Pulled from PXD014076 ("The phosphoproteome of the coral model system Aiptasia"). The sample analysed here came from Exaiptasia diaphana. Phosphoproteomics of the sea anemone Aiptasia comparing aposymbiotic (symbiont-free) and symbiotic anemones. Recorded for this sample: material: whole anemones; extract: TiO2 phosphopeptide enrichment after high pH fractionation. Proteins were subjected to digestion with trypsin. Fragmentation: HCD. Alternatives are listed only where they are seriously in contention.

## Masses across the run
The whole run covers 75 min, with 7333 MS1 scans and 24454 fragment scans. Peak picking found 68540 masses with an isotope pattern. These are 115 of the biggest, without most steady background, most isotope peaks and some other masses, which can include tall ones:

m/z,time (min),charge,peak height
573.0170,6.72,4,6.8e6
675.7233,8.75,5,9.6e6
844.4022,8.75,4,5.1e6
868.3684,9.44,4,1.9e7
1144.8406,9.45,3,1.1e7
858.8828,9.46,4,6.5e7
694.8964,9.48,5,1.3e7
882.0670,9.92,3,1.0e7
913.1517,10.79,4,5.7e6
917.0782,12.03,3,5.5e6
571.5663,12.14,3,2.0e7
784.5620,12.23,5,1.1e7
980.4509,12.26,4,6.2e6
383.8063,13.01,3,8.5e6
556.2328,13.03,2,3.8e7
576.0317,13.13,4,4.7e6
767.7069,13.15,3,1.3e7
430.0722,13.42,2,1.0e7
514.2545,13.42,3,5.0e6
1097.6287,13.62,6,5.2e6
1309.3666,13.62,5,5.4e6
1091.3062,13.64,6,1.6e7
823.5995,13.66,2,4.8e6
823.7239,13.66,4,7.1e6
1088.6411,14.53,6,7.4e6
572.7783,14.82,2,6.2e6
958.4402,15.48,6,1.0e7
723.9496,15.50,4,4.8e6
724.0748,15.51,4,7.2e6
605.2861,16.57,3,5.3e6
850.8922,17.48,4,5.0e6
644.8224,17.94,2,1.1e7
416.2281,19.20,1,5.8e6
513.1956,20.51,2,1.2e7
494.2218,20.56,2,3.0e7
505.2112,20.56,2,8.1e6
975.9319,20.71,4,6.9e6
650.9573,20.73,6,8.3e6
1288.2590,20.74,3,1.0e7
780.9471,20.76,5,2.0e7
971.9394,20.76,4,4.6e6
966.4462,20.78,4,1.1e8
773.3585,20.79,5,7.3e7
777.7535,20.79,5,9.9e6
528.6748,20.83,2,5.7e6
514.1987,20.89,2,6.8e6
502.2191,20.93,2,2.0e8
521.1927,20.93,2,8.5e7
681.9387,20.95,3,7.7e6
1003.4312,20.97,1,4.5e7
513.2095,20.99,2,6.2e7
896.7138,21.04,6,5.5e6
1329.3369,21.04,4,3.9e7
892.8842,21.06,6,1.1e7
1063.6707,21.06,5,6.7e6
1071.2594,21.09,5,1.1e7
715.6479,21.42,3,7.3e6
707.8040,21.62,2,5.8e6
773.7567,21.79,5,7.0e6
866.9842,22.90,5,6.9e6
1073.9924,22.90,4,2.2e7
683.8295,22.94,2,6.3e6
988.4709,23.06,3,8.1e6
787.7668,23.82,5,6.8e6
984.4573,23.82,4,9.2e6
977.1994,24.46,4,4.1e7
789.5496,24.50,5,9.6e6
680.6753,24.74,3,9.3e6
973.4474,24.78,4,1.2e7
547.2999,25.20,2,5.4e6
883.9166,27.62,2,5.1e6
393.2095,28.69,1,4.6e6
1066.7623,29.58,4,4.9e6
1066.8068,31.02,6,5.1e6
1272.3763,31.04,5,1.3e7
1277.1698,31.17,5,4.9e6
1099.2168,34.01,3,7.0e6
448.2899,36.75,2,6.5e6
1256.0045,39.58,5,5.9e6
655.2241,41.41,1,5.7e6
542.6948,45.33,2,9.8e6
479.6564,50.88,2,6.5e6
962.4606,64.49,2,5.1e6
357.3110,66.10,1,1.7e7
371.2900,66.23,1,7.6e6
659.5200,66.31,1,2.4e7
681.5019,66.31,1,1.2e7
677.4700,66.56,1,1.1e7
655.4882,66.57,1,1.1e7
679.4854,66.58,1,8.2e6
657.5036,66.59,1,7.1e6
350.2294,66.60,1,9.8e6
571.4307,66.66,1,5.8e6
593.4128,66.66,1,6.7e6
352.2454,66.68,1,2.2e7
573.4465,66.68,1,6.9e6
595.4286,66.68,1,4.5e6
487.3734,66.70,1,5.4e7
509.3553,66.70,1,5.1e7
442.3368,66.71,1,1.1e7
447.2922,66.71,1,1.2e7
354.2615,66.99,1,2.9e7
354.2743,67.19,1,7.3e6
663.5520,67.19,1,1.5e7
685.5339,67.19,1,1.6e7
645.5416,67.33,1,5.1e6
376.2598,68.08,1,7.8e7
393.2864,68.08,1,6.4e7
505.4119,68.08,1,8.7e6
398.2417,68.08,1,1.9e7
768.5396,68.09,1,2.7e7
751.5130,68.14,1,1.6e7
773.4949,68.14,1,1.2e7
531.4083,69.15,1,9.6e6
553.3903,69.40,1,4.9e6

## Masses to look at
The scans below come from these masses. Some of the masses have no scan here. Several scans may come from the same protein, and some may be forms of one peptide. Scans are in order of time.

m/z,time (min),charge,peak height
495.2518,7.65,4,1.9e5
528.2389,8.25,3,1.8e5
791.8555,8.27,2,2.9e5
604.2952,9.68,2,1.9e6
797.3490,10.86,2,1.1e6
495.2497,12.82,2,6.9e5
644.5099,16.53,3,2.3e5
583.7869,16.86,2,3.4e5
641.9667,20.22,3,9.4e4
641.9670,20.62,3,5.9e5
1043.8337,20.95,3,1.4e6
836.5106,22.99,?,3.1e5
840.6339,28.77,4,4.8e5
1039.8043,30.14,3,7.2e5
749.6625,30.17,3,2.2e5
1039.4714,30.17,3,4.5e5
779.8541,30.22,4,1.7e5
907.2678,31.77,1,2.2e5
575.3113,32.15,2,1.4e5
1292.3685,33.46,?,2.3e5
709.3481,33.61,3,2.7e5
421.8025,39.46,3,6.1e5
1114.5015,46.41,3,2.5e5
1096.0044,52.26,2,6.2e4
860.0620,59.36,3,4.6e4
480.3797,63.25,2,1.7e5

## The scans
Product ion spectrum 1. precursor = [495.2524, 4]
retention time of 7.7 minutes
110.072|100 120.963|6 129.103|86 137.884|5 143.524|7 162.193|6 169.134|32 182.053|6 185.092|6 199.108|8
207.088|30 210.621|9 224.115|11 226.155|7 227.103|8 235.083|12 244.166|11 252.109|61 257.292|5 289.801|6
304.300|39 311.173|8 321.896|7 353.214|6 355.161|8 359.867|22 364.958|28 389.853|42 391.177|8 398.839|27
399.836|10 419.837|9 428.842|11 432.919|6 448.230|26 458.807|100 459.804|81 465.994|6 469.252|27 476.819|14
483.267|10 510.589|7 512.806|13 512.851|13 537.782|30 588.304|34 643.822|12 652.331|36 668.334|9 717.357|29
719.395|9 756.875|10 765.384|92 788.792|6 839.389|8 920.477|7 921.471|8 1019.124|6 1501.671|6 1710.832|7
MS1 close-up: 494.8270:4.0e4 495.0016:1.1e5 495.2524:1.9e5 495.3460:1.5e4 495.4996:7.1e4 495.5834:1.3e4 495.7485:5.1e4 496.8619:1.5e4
Marked peaks:
483.267,y4
469.252,y8 2+
537.782,y9 2+
588.304,y10 2+
652.331,y11 2+
765.384,y13 2+
510.589,y13 3+
252.109,b2
448.230,b4
719.395,y6-NH3
643.822,y11-NH3 2+
756.875,y13-NH3 2+
235.083,b2-NH3
224.115,a2
311.173,int(NPV)
355.161,int(PEQ)
110.072,imm H
Match: HNPVPEQTHSNPRPNPR with an M+1 precursor
Conf.: 99%
Other candidates: -

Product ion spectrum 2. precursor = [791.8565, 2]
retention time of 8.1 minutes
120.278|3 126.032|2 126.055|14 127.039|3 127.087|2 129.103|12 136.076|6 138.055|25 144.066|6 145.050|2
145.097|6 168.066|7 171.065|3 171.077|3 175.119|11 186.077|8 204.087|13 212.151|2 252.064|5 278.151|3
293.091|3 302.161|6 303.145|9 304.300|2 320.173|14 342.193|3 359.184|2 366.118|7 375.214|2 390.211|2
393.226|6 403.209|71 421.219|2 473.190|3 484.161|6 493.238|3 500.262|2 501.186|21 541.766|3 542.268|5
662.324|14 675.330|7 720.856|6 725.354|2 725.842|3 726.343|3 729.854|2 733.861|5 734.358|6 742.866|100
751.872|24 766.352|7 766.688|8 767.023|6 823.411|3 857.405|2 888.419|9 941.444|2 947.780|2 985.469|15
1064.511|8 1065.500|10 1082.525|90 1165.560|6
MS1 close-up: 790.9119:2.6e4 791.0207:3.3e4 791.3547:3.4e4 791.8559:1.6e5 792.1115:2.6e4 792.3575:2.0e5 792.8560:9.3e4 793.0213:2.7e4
Marked peaks:
175.119,y1
390.211,y3
662.324,y6
888.419,y8
985.469,y9
493.238,y9 2+
1082.525,y10
541.766,y10 2+
320.173,b2
501.186,b3
1064.511,y10-H2O
1065.500,y10-NH3
1165.560,y11-H3PO4
302.161,b2-H2O
303.145,b2-NH3
403.209,b3-H3PO4
484.161,b3-NH3
500.262,b4-H3PO4
823.411,b7-H3PO4
473.190,a3
742.866,prec-H3PO4 2+
136.076,imm Y
Match: YRT(ph)PPPEGSQQSR
Conf.: 99%
Other candidates: -

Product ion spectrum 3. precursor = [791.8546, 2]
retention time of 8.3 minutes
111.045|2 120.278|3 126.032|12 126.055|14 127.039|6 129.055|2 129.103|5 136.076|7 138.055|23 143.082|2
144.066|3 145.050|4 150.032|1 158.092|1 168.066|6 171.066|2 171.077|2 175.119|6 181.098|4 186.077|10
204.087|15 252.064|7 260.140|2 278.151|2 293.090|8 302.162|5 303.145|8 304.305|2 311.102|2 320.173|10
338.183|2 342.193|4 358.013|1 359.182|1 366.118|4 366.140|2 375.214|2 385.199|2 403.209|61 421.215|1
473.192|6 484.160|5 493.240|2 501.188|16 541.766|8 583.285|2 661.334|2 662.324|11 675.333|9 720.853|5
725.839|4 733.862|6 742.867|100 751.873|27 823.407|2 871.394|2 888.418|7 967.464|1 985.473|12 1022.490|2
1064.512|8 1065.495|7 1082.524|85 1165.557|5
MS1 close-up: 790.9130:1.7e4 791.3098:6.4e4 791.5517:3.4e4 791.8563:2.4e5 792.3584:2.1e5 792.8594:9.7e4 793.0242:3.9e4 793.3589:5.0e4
The same precursor as scan 2 and at about the same time. Recurring here: scan 2's b3, y1, y6, y8, y9, y9 2+, y10 and y10 2+.
Marked peaks:
175.119,y1
662.324,y6
888.418,y8
985.473,y9
493.240,y9 2+
1082.524,y10
541.766,y10 2+
320.173,b2
501.188,b3
158.092,y1-NH3
871.394,y8-NH3
1064.512,y10-H2O
1065.495,y10-NH3
1165.557,y11-H3PO4
583.285,y11-H3PO4 2+
661.334,y12-H3PO4 2+
302.162,b2-H2O
303.145,b2-NH3
403.209,b3-H3PO4
484.160,b3-NH3
823.407,b7-H3PO4
967.464,b9-H3PO4
473.192,a3
742.867,prec-H3PO4 2+
136.076,imm Y
Match: YRT(ph)PPPEGSQQSR
Conf.: 99%
Other candidates: -

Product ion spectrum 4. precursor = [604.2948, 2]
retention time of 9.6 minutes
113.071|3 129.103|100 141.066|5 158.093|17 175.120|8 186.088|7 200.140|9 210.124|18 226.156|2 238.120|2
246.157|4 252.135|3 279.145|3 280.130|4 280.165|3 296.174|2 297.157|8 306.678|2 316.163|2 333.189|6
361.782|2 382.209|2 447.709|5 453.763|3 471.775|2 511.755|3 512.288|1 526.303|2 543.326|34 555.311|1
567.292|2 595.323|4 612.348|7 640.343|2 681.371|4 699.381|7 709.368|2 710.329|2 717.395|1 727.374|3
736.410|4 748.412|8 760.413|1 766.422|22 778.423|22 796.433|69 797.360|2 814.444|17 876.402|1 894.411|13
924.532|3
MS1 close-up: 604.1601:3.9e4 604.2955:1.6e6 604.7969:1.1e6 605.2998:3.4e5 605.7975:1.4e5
Marked peaks:
175.120,y1
246.157,y2
333.189,y3
543.326,y5
710.329,y6
797.360,y7
894.411,y8
447.709,y8 2+
511.755,y9 2+
186.088,b2
316.163,y3-NH3
526.303,y5-NH3
612.348,y6-H3PO4
306.678,y6-H3PO4 2+
699.381,y7-H3PO4
796.433,y8-H3PO4
876.402,y8-H2O
924.532,y9-H3PO4
296.174,b3-H2O
297.157,b3-NH3
567.292,b6-H3PO4
158.093,a2
555.311,prec-H3PO4 2+
200.140,int(AK)
226.156,int(KP)
Match: NAKPSS(ph)PLSAR
Conf.: 99%
Other candidates: -

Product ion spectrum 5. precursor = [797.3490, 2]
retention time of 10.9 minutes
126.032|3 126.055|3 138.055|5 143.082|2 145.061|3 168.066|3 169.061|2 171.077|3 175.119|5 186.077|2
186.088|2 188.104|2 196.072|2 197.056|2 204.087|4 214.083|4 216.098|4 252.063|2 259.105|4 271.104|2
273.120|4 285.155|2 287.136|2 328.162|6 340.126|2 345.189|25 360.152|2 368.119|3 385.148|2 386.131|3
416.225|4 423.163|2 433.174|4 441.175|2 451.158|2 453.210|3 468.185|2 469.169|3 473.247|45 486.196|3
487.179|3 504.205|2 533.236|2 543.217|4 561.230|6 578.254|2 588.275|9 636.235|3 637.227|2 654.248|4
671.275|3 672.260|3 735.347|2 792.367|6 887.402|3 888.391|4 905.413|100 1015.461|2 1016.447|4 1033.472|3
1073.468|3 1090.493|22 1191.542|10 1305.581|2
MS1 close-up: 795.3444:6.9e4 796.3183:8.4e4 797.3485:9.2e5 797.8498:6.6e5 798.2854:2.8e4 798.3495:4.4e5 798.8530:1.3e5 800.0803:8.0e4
Marked peaks:
175.119,y1
345.189,y3
416.225,y4
473.247,y5
588.275,y6
735.347,y7
792.367,y8
905.413,y9
453.210,y9 2+
1033.472,y10
1090.493,y11
1191.542,y12
1305.581,y13
145.061,b2
504.205,b6
561.230,b7
328.162,y3-NH3
887.402,y9-H2O
888.391,y9-NH3
1015.461,y10-H2O
1016.447,y10-NH3
1073.468,y11-NH3
214.083,b3-H2O
271.104,b4-H2O
385.148,b5-H2O
386.131,b5-NH3
486.196,b6-H2O
487.179,b6-NH3
543.217,b7-H2O
671.275,b8-H2O
672.260,b8-NH3
533.236,a7
143.082,int(P(ox)G-CO)
171.077,int(P(ox)G)
186.088,int(GQ)
188.104,int(NT-CO)
216.098,int(NT)
259.105,int(SGN)
273.120,int(GNT)
287.136,int(TGQ)
360.152,int(SGNT)
433.174,int(P(ox)GFD)
Match: GSSGNTGQP(ox)GFDGAP(ox)GR
Conf.: 75%
Other candidates: -

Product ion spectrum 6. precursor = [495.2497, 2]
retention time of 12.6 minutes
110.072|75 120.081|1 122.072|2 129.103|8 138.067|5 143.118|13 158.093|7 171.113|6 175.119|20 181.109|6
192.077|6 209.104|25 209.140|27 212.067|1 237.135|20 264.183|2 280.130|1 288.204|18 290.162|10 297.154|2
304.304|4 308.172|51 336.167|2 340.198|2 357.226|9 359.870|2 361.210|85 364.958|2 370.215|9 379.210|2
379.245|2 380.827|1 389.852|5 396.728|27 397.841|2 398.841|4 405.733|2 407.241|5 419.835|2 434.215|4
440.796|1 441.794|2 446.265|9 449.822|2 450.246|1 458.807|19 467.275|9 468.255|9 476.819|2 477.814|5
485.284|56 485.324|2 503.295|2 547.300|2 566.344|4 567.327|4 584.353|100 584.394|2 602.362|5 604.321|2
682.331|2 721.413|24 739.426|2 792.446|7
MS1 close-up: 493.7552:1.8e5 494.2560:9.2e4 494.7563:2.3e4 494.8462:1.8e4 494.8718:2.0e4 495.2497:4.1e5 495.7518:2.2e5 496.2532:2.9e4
Marked peaks:
175.119,y1
288.204,y2
682.331,y5
171.113,b2
308.172,b3
407.241,b4
158.093,y1-NH3
357.226,y3-H3PO4
485.284,y4-H3PO4
584.353,y5-H3PO4
721.413,y6-H3PO4
361.210,y6-H3PO4 2+
792.446,y7-H3PO4
396.728,y7-H3PO4 2+
290.162,b3-H2O
604.321,b6-H3PO4
143.118,a2
379.245,a4
446.265,prec-H3PO4 2+
181.109,int(AH-CO)
209.104,int(AH)
209.140,int(HV-CO)
237.135,int(HV)
110.072,imm H
Match: VAHVQS(ph)LR
Conf.: 98%
Other candidates: -

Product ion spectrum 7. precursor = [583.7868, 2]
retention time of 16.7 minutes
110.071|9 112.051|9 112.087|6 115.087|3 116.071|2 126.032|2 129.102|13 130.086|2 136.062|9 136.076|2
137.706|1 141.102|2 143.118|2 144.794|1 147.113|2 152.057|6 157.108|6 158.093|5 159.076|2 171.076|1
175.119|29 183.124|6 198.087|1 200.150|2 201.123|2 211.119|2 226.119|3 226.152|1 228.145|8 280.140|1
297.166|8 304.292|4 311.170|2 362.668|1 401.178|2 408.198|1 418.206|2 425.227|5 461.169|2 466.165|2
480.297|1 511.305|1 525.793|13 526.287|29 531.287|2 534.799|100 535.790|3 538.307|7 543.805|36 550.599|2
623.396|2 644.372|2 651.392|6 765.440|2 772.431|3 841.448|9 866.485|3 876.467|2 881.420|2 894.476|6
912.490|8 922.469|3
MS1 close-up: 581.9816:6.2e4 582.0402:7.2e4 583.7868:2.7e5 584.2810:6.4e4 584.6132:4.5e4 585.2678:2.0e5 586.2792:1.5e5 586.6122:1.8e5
Marked peaks:
175.119,y1
418.206,y3
531.287,y4
644.372,y5
772.431,y6
228.145,b2
157.108,y1-H2O
158.093,y1-NH3
401.178,y3-NH3
841.448,y7-H3PO4
912.490,y8-H3PO4
211.119,b2-NH3
297.166,b3-H3PO4
425.227,b4-H3PO4
538.307,b5-H3PO4
651.392,b6-H3PO4
765.440,b7-H3PO4
894.476,b8-H3PO4
200.150,a2
534.799,prec-H3PO4 2+
112.087,imm R-NH3
Match: RAS(ph)QILNER
Conf.: 99%
Other candidates: -

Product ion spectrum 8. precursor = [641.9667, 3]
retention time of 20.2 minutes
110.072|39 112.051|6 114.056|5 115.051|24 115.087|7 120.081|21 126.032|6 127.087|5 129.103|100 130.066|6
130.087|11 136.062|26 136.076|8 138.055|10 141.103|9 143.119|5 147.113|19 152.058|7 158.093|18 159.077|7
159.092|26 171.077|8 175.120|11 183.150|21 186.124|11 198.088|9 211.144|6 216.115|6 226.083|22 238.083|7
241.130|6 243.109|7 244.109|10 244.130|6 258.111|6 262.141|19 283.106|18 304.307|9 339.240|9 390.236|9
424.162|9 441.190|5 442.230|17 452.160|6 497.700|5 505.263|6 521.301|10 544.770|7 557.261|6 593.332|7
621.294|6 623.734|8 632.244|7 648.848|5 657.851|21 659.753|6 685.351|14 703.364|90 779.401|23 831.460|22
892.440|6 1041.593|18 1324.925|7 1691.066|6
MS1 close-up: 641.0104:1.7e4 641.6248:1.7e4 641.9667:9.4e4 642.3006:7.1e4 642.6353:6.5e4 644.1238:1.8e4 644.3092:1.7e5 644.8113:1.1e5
Marked peaks:
147.113,y1
262.141,y2
390.236,y3
505.263,y4
703.364,y6
831.460,y7
1041.593,y9
521.301,y9 2+
593.332,y11 2+
657.851,y12 2+
779.401,y14 2+
129.103,y1-H2O
130.087,y1-NH3
244.130,y2-H2O
685.351,y6-H2O
648.848,y12-H2O 2+
339.240,int(PIK)
442.230,int(KPTD)
557.261,int(PTDKD)
159.092,imm W
Match: AS(ph)QGWEGSPIKPTDKDK
Conf.: 90%
Other candidates: ASQGWEGS(ph)PIKPTDKDK, probability 5%

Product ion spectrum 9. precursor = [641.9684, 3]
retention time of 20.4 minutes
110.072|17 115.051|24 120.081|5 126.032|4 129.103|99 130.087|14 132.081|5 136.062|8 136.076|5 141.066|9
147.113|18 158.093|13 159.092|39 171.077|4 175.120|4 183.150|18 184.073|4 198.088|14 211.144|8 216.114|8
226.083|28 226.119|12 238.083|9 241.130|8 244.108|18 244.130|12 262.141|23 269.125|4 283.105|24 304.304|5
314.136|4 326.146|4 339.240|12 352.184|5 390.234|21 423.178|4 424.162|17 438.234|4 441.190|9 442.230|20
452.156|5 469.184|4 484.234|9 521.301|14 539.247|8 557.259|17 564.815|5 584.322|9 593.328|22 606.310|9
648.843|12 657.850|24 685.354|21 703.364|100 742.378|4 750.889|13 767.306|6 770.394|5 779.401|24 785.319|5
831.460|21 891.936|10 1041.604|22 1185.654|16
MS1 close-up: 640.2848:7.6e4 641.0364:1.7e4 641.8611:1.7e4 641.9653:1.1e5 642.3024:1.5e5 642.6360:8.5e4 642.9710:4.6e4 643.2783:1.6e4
Same precursor as scan 8 and at about the same time. Recurring here: scan 8's y3, y6, y7, y9, y9 2+, y11 2+, y12 2+ and y14 2+.
Marked peaks:
147.113,y1
262.141,y2
390.234,y3
606.310,y5
703.364,y6
352.184,y6 2+
831.460,y7
1041.604,y9
521.301,y9 2+
564.815,y10 2+
1185.654,y11
593.328,y11 2+
657.850,y12 2+
750.889,y13 2+
779.401,y14 2+
129.103,y1-H2O
130.087,y1-NH3
244.130,y2-H2O
685.354,y6-H2O
584.322,y11-H2O 2+
648.843,y12-H2O 2+
742.378,y13-NH3 2+
770.394,y14-H2O 2+
141.066,b2-H3PO4
269.125,b3-H3PO4
326.146,b4-H3PO4
785.319,b8-H3PO4
183.150,int(PI-CO)
211.144,int(PI)
216.114,int(GW-CO)
244.108,int(GW)
314.136,int(PTD)
339.240,int(PIK)
442.230,int(KPTD)
557.259,int(PTDKD)
159.092,imm W
Match: AS(ph)QGWEGSPIKPTDKDK
Conf.: 99%
Other candidates: -

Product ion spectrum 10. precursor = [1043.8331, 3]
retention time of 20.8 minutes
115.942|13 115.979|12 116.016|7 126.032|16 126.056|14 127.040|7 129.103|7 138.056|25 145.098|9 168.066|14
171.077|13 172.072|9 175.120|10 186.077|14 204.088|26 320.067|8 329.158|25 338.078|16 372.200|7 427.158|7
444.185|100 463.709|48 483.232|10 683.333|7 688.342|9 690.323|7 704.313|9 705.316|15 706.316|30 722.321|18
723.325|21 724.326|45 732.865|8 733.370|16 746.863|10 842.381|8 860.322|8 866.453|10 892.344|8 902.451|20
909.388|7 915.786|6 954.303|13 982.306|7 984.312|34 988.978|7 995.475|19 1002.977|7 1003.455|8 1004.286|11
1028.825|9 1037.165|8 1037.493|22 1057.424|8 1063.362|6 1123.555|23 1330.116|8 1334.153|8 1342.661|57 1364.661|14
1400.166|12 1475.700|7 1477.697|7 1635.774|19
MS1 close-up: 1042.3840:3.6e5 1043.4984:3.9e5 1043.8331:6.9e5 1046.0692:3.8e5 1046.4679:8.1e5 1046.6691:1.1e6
Marked peaks: no assignments
Match: no confident match

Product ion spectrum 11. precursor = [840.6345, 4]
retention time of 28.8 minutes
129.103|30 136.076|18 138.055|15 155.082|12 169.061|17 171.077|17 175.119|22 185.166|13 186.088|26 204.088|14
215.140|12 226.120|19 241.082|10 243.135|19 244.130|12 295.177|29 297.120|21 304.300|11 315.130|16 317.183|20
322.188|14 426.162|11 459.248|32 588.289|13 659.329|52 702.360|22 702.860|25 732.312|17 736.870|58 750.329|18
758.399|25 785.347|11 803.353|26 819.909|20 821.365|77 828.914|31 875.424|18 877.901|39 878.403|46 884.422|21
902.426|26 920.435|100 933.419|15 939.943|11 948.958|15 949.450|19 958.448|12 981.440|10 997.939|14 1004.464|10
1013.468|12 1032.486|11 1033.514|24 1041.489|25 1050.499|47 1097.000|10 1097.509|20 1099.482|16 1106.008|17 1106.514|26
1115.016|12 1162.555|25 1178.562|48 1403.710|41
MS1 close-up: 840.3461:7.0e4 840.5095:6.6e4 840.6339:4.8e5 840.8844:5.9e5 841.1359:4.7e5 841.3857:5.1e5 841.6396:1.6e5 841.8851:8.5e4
Marked peaks:
175.119,y1
322.188,y2
459.248,y3
588.289,y4
659.329,y5
758.399,y6
1050.499,y8
1178.562,y9
1403.710,y11
702.360,y11 2+
877.901,y14 2+
1099.482,y18 2+
244.130,b2
750.329,b8
821.365,b9
920.435,b10
1033.514,b11
1162.555,b12
1032.486,y8-H2O
736.870,y12-H3PO4 2+
828.914,y14-H3PO4 2+
933.419,y15-H2O 2+
997.939,y16-H2O 2+
1115.016,y19-H3PO4 2+
226.120,b2-H2O
732.312,b8-H2O
902.426,b10-H2O
1106.514,b22-H3PO4 2+
317.183,a3
186.088,int(GQ)
215.140,int(IE-CO)
243.135,int(IE)
297.120,int(EGQ-H2O)
315.130,int(EGQ)
136.076,imm Y
702.860,y11 2+ iso1
878.403,y14 2+ iso1
Match: DKTSSSGSAVIEGQEEPSS(ph)PKQEYVAEHFR
Conf.: 98%
Other candidates: -

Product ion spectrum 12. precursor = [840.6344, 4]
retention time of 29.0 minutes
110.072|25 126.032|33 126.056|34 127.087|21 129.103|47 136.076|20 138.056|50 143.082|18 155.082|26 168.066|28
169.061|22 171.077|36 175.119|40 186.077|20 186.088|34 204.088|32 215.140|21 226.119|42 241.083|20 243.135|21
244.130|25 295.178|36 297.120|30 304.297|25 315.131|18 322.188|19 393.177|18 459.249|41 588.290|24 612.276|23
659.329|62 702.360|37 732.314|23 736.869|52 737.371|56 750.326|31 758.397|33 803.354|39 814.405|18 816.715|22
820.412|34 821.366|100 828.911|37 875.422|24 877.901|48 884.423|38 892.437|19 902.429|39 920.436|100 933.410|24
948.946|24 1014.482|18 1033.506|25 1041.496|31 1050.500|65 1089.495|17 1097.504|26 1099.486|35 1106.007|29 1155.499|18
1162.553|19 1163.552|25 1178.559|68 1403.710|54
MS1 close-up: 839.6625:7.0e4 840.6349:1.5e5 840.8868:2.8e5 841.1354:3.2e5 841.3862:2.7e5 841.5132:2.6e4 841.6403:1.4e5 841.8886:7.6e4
The same precursor as scan 11 and at about the same time. Shared peaks include that scan's y5, y6, y8, y9, y11, y11 2+, y14 2+ and y18 2+.
Marked peaks:
175.119,y1
322.188,y2
459.249,y3
588.290,y4
659.329,y5
758.397,y6
1050.500,y8
1178.559,y9
1403.710,y11
702.360,y11 2+
877.901,y14 2+
1099.486,y18 2+
244.130,b2
750.326,b8
821.366,b9
920.436,b10
1033.506,b11
1162.553,b12
1155.499,b22 2+
736.869,y12-H3PO4 2+
828.911,y14-H3PO4 2+
933.410,y15-H2O 2+
226.119,b2-H2O
732.314,b8-H2O
902.429,b10-H2O
892.437,a10
186.088,int(GQ)
215.140,int(IE-CO)
243.135,int(IE)
297.120,int(EGQ-H2O)
315.131,int(EGQ)
110.072,imm H
136.076,imm Y
737.371,y12-H3PO4 2+ iso1
1163.552,b12 iso1
Match: DKTSSSGSAVIEGQEEPSS(ph)PKQEYVAEHFR
Conf.: 98%
Other candidates: -

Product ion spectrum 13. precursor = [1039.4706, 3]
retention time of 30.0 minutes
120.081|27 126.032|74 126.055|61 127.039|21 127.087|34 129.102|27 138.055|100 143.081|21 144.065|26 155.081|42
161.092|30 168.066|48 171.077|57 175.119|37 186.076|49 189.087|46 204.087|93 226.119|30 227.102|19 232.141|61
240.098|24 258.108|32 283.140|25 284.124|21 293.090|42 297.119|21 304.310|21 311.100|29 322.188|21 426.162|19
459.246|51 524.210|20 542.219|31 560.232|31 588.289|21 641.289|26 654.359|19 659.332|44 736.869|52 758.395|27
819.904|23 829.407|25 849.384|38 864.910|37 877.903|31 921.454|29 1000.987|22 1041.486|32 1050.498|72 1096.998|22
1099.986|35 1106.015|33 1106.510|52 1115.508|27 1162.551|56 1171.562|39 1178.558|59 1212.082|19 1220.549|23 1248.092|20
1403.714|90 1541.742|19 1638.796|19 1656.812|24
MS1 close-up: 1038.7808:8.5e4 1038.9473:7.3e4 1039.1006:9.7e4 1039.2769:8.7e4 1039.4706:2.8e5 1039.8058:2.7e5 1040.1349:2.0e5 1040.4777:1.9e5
Relative to scan 12, this peptide measures about 243.12 Da lighter. Shared peaks include scan 12's y3, y4, y5, y6, y8, y9, y11 and y14 2+.
Marked peaks:
175.119,y1
322.188,y2
459.246,y3
588.289,y4
659.332,y5
758.395,y6
921.454,y7
1050.498,y8
1178.558,y9
1403.714,y11
877.903,y14 2+
1220.549,y20 2+
189.087,b2
736.869,y12-H3PO4 2+
1656.812,y14-H3PO4
1171.562,y20-H3PO4 2+
171.077,b2-H2O
258.108,b3-H2O
560.232,b7-H2O
161.092,a2
120.081,imm F
Match: TSSSGSAVIEGQEEPSS(ph)PKQEYVAEHFR
Conf.: 95%
Other candidates: -

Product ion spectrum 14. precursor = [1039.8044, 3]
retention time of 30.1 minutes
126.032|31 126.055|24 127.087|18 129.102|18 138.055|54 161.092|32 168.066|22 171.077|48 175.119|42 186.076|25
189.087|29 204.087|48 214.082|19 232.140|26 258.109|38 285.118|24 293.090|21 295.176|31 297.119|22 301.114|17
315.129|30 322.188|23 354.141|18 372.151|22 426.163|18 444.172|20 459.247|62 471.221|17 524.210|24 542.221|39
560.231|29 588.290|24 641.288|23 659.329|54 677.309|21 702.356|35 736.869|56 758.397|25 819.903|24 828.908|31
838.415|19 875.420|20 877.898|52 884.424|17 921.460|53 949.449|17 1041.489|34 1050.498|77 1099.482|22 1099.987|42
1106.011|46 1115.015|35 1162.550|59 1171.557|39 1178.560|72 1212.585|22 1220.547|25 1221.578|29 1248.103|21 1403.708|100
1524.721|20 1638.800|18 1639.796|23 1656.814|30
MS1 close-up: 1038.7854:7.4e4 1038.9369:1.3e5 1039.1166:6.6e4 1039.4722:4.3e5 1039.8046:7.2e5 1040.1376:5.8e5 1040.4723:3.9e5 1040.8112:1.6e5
Marked peaks:
175.119,y1
322.188,y2
459.247,y3
588.290,y4
659.329,y5
758.397,y6
921.460,y7
1050.498,y8
1178.560,y9
1403.708,y11
702.356,y11 2+
877.898,y14 2+
1099.482,y18 2+
1220.547,y20 2+
189.087,b2
677.309,b8
736.869,y12-H3PO4 2+
1656.814,y14-H3PO4
828.908,y14-H3PO4 2+
1115.015,y19-H3PO4 2+
1171.557,y20-H3PO4 2+
171.077,b2-H2O
258.109,b3-H2O
560.231,b7-H2O
161.092,a2
297.119,int(EGQ-H2O)
315.129,int(EGQ)
444.172,int(EGQE)
1099.987,y18 2+ iso1
Match: TSSSGSAVIEGQEEPSS(ph)PKQEYVAEHFR with an M+1 precursor
Conf.: 98%
Other candidates: -

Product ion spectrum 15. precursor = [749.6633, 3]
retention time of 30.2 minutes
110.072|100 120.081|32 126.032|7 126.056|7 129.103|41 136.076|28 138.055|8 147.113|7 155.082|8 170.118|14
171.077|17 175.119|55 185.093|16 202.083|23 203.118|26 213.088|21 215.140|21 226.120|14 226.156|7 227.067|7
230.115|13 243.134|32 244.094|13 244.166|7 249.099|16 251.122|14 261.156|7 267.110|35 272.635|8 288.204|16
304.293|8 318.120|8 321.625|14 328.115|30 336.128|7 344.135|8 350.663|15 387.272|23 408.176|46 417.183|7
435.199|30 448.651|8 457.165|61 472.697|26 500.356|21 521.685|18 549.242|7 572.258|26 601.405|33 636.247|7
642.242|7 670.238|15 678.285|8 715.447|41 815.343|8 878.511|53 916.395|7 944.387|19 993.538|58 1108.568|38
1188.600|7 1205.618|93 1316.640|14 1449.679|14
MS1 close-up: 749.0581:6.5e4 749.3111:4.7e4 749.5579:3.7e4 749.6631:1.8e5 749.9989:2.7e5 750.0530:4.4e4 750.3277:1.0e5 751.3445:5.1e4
Marked peaks:
175.119,y1
288.204,y2
387.272,y3
500.356,y4
601.405,y5
715.447,y6
878.511,y7
993.538,y8
1108.568,y9
1205.618,y10
1449.679,y12
267.110,b2
670.238,b5
457.165,b7 2+
521.685,b8 2+
1188.600,y10-NH3
1316.640,y11-H2O
249.099,b2-H2O
336.128,b3-H3PO4
435.199,b4-H3PO4
572.258,b5-H3PO4
350.663,b6-H3PO4 2+
815.343,b7-H3PO4
408.176,b7-H3PO4 2+
448.651,b7-NH3 2+
944.387,b8-H3PO4
472.697,b8-H3PO4 2+
636.247,b11-H3PO4 2+
642.242,a5
185.093,int(PD-CO)
213.088,int(PD)
215.140,int(TL)
244.094,int(QD)
328.115,int(PDD)
110.072,imm H
136.076,imm Y
Match: HES(ph)VHQDEPDDYNTLVLR
Conf.: 99%
Other candidates: -

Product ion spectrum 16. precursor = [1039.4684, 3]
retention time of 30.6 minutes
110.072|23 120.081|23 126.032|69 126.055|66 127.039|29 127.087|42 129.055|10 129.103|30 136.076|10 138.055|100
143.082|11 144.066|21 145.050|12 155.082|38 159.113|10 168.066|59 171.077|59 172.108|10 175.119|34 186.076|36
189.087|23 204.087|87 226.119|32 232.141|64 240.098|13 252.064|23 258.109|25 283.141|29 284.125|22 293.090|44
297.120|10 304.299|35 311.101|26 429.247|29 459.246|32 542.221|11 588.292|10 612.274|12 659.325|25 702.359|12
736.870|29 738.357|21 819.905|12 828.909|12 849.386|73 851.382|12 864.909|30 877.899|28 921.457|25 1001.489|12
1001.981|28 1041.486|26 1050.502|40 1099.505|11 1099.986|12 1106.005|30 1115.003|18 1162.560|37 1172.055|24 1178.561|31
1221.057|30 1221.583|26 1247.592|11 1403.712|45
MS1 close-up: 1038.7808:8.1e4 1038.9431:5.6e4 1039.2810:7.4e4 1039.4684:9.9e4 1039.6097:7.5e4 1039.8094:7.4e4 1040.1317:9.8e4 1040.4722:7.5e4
The same precursor as scan 13. The peaks in common include scan 13's y3, y4, y5, y7, y8, y9, y11 and y14 2+.
Marked peaks:
175.119,y1
459.246,y3
588.292,y4
659.325,y5
921.457,y7
1050.502,y8
1178.561,y9
1403.712,y11
702.359,y11 2+
877.899,y14 2+
189.087,b2
736.870,y12-H3PO4 2+
828.909,y14-H3PO4 2+
171.077,b2-H2O
258.109,b3-H2O
110.072,imm H
120.081,imm F
136.076,imm Y
Match: TSSSGSAVIEGQEEPSS(ph)PKQEYVAEHFR
Conf.: 90%
Other candidates: -

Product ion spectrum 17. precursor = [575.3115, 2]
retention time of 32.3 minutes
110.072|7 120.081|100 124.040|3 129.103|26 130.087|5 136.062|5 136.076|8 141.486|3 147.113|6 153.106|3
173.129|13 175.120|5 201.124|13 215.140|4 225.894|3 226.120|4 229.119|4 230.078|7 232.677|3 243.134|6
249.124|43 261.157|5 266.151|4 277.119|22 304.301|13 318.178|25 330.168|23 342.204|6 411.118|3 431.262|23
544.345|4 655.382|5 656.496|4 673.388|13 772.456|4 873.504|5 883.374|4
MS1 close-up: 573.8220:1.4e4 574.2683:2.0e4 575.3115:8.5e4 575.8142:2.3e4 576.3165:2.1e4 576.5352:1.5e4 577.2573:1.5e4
Marked peaks:
147.113,y1
261.157,y2
318.178,y3
431.262,y4
544.345,y5
673.388,y6
772.456,y7
873.504,y8
277.119,b2
129.103,y1-H2O
130.087,y1-NH3
655.382,y6-H2O
249.124,a2
173.129,int(TV-CO)
201.124,int(TV)
215.140,int(EI-CO)
229.119,int(VE)
243.134,int(EI)
330.168,int(ETV)
342.204,int(VEI)
120.081,imm F
Match: FETVEIIGNK
Conf.: 99%
Other candidates: -

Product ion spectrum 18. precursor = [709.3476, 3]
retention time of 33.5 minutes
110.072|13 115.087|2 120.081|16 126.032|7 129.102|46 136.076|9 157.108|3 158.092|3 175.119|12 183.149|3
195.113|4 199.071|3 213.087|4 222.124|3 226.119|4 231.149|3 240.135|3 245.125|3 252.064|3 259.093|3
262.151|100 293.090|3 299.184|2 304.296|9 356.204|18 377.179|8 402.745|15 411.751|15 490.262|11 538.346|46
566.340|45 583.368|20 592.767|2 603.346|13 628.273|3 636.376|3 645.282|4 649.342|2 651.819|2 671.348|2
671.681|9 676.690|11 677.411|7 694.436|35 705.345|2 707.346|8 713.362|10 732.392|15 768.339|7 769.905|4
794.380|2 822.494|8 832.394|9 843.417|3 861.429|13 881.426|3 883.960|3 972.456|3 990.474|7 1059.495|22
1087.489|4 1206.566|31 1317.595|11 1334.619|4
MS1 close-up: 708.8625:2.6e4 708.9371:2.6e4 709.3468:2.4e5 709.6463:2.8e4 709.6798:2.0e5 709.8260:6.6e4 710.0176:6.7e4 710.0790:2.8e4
Marked peaks:
175.119,y1
262.151,y2
377.179,y3
490.262,y4
603.346,y5
732.392,y6
861.429,y7
990.474,y8
299.184,b3
356.204,b4
566.340,b6
694.436,b7
822.494,b8
411.751,b8 2+
157.108,y1-H2O
158.092,y1-NH3
245.125,y2-NH3
843.417,y7-H2O
972.456,y8-H2O
1059.495,y9-H3PO4
1206.566,y10-H3PO4
1334.619,y11-H3PO4
677.411,b7-NH3
402.745,b8-H2O 2+
713.362,b13-H3PO4 2+
769.905,b14-H3PO4 2+
883.960,b16-H3PO4 2+
538.346,a6
676.690,prec-H3PO4 3+
226.119,int(AGP)
259.093,int(EE)
120.081,imm F
Match: RAAGPIKQFS(ph)EEEILDSR
Conf.: 99%
Other candidates: -

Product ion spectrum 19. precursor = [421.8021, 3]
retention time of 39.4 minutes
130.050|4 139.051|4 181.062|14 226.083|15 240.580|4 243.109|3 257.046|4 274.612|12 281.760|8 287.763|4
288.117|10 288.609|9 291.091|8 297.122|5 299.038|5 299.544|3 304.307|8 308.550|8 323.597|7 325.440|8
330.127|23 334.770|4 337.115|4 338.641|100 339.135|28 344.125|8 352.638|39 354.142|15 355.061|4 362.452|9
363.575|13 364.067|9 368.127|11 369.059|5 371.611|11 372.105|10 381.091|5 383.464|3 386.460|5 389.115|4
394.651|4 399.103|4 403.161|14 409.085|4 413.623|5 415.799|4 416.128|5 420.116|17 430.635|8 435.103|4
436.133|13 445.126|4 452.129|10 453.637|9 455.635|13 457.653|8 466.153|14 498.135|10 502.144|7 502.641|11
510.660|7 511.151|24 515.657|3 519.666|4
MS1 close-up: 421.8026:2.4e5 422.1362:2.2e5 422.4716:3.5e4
Marked peaks: no assignments
Match: no peptide assigned

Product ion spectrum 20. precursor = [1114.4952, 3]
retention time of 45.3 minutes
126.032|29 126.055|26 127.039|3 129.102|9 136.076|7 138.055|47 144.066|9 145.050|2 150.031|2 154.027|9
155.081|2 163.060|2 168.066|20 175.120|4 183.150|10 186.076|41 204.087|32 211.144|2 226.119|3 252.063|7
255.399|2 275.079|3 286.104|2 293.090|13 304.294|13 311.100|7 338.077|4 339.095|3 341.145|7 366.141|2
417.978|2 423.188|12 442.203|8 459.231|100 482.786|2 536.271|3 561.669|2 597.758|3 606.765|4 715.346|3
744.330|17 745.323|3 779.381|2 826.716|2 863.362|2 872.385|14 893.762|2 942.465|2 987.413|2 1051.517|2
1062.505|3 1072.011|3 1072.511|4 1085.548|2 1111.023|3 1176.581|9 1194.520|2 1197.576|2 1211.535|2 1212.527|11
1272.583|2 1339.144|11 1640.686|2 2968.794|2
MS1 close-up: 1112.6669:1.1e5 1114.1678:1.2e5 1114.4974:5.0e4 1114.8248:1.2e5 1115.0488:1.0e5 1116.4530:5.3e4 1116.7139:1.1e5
Marked peaks: no assignments
Match: no reliable match

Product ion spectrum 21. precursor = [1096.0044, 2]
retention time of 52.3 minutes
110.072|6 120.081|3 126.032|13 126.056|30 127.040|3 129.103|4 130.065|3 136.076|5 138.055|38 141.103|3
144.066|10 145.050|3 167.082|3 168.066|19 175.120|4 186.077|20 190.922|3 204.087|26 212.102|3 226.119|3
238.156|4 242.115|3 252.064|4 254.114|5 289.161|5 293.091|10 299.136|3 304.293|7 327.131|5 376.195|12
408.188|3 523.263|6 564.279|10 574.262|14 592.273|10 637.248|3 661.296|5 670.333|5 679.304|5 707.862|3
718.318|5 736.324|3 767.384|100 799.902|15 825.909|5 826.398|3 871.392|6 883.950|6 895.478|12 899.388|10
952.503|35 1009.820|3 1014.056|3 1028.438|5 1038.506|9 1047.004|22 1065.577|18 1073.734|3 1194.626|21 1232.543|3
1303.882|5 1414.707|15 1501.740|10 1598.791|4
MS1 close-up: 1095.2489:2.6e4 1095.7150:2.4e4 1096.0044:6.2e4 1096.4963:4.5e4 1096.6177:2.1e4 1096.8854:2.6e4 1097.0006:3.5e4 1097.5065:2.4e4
Marked peaks:
175.120,y1
289.161,y3
376.195,y4
523.263,y5
670.333,y6
767.384,y7
895.478,y8
952.503,y9
1065.577,y10
1194.626,y11
1414.707,y13
707.862,y13 2+
1501.740,y14
1598.791,y15
799.902,y15 2+
327.131,b4
883.950,y17-H3PO4 2+
408.188,b5-H2O
592.273,b7-H3PO4
679.304,b8-H3PO4
736.324,b9-H3PO4
899.388,b10-H3PO4
1028.438,b11-H3PO4
299.136,a4
1047.004,prec-H3PO4 2+
242.115,int(PSG)
120.081,imm F
136.076,imm Y
Match: (pyro)-QGGTVS(ph)PSGYELGKPFFSGGR
Conf.: 99%
Other candidates: -

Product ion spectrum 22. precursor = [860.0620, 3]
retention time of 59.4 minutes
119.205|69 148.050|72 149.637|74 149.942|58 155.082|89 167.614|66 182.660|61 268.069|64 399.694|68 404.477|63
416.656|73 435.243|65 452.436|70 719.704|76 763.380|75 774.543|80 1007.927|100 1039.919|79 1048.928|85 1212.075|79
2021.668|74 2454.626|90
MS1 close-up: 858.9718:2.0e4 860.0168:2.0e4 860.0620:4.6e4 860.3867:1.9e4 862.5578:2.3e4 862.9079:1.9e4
Marked peaks: no assignments
Match: unknown

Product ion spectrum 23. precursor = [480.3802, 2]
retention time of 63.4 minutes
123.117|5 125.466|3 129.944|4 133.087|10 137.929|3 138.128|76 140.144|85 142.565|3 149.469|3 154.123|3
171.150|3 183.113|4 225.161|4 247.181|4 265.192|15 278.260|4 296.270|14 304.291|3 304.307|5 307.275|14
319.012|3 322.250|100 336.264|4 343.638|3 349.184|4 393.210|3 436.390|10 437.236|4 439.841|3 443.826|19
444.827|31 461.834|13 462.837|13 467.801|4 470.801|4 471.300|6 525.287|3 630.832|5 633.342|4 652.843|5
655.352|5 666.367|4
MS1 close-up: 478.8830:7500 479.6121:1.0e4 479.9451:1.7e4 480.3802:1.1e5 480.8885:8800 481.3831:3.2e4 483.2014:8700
Marked peaks: no assignments
Match: no peptide assigned

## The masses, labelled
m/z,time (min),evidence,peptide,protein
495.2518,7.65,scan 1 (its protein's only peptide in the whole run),HNPVPEQTHSNPRPNPR with an M+1 precursor,peptidylprolyl isomerase (A0A913YCR6) (rests on one peptide)
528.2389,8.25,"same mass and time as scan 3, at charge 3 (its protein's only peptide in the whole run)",YRT(ph)PPPEGSQQSR,peptidylprolyl isomerase (A0A913YA60) (rests on one peptide)
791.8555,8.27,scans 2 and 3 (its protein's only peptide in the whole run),YRT(ph)PPPEGSQQSR,peptidylprolyl isomerase (A0A913YA60) (rests on one peptide)
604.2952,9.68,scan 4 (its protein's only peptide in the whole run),NAKPSS(ph)PLSAR,Uncharacterized protein (A0A913XPY2) (rests on one peptide)
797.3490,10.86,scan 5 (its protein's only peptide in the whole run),GSSGNTGQP(ox)GFDGAP(ox)GR (uncertain),"Fibrillar collagen NC1 domain-containing protein (A0A913YC49), if the peptide is right (rests on one peptide)"
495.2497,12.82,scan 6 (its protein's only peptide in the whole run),VAHVQS(ph)LR,DMAP1-binding domain-containing protein (A0A913X4A3) (rests on one peptide)
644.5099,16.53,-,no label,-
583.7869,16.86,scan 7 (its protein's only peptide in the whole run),RAS(ph)QILNER,Uncharacterized protein (A0A913WTY0) (rests on one peptide)
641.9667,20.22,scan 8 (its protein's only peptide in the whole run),AS(ph)QGWEGSPIKPTDKDK (site uncertain),Receptor-type tyrosine-protein phosphatase N2-like (A0A913YAB1) (rests on one peptide)
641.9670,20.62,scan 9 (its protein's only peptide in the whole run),AS(ph)QGWEGSPIKPTDKDK,Receptor-type tyrosine-protein phosphatase N2-like (A0A913YAB1) (rests on one peptide)
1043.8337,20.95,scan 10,no label,-
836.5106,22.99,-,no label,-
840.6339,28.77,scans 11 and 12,DKTSSSGSAVIEGQEEPSS(ph)PKQEYVAEHFR,Uncharacterized protein (A0A913Y7U2)
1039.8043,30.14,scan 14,TSSSGSAVIEGQEEPSS(ph)PKQEYVAEHFR with an M+1 precursor,Uncharacterized protein (A0A913Y7U2)
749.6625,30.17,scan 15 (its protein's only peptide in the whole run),HES(ph)VHQDEPDDYNTLVLR,Mitogen-activated protein kinase kinase kinase kinase (A0A913YHI6) (rests on one peptide)
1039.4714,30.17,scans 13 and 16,TSSSGSAVIEGQEEPSS(ph)PKQEYVAEHFR,Uncharacterized protein (A0A913Y7U2)
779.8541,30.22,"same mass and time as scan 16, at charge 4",TSSSGSAVIEGQEEPSS(ph)PKQEYVAEHFR,Uncharacterized protein (A0A913Y7U2)
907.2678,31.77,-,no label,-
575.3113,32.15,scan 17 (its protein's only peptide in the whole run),FETVEIIGNK,Lipase domain-containing protein (A0A913XMZ8) (rests on one peptide)
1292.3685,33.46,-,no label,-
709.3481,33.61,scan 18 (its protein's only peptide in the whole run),RAAGPIKQFS(ph)EEEILDSR,HSF-type DNA-binding domain-containing protein (A0A913XZ10) (rests on one peptide)
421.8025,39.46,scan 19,no label,-
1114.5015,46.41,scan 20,no label,-
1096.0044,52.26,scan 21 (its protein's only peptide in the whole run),(pyro)-QGGTVS(ph)PSGYELGKPFFSGGR,Uncharacterized protein (A0A913WU61) (rests on one peptide)
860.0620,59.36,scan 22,no label,-
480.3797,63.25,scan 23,no label,-

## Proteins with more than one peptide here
- Scans 11, 12, 13, 14 and 16: 2 peptides of Uncharacterized protein (A0A913Y7U2). These scans cover residues 944-973 of its 1681 residues.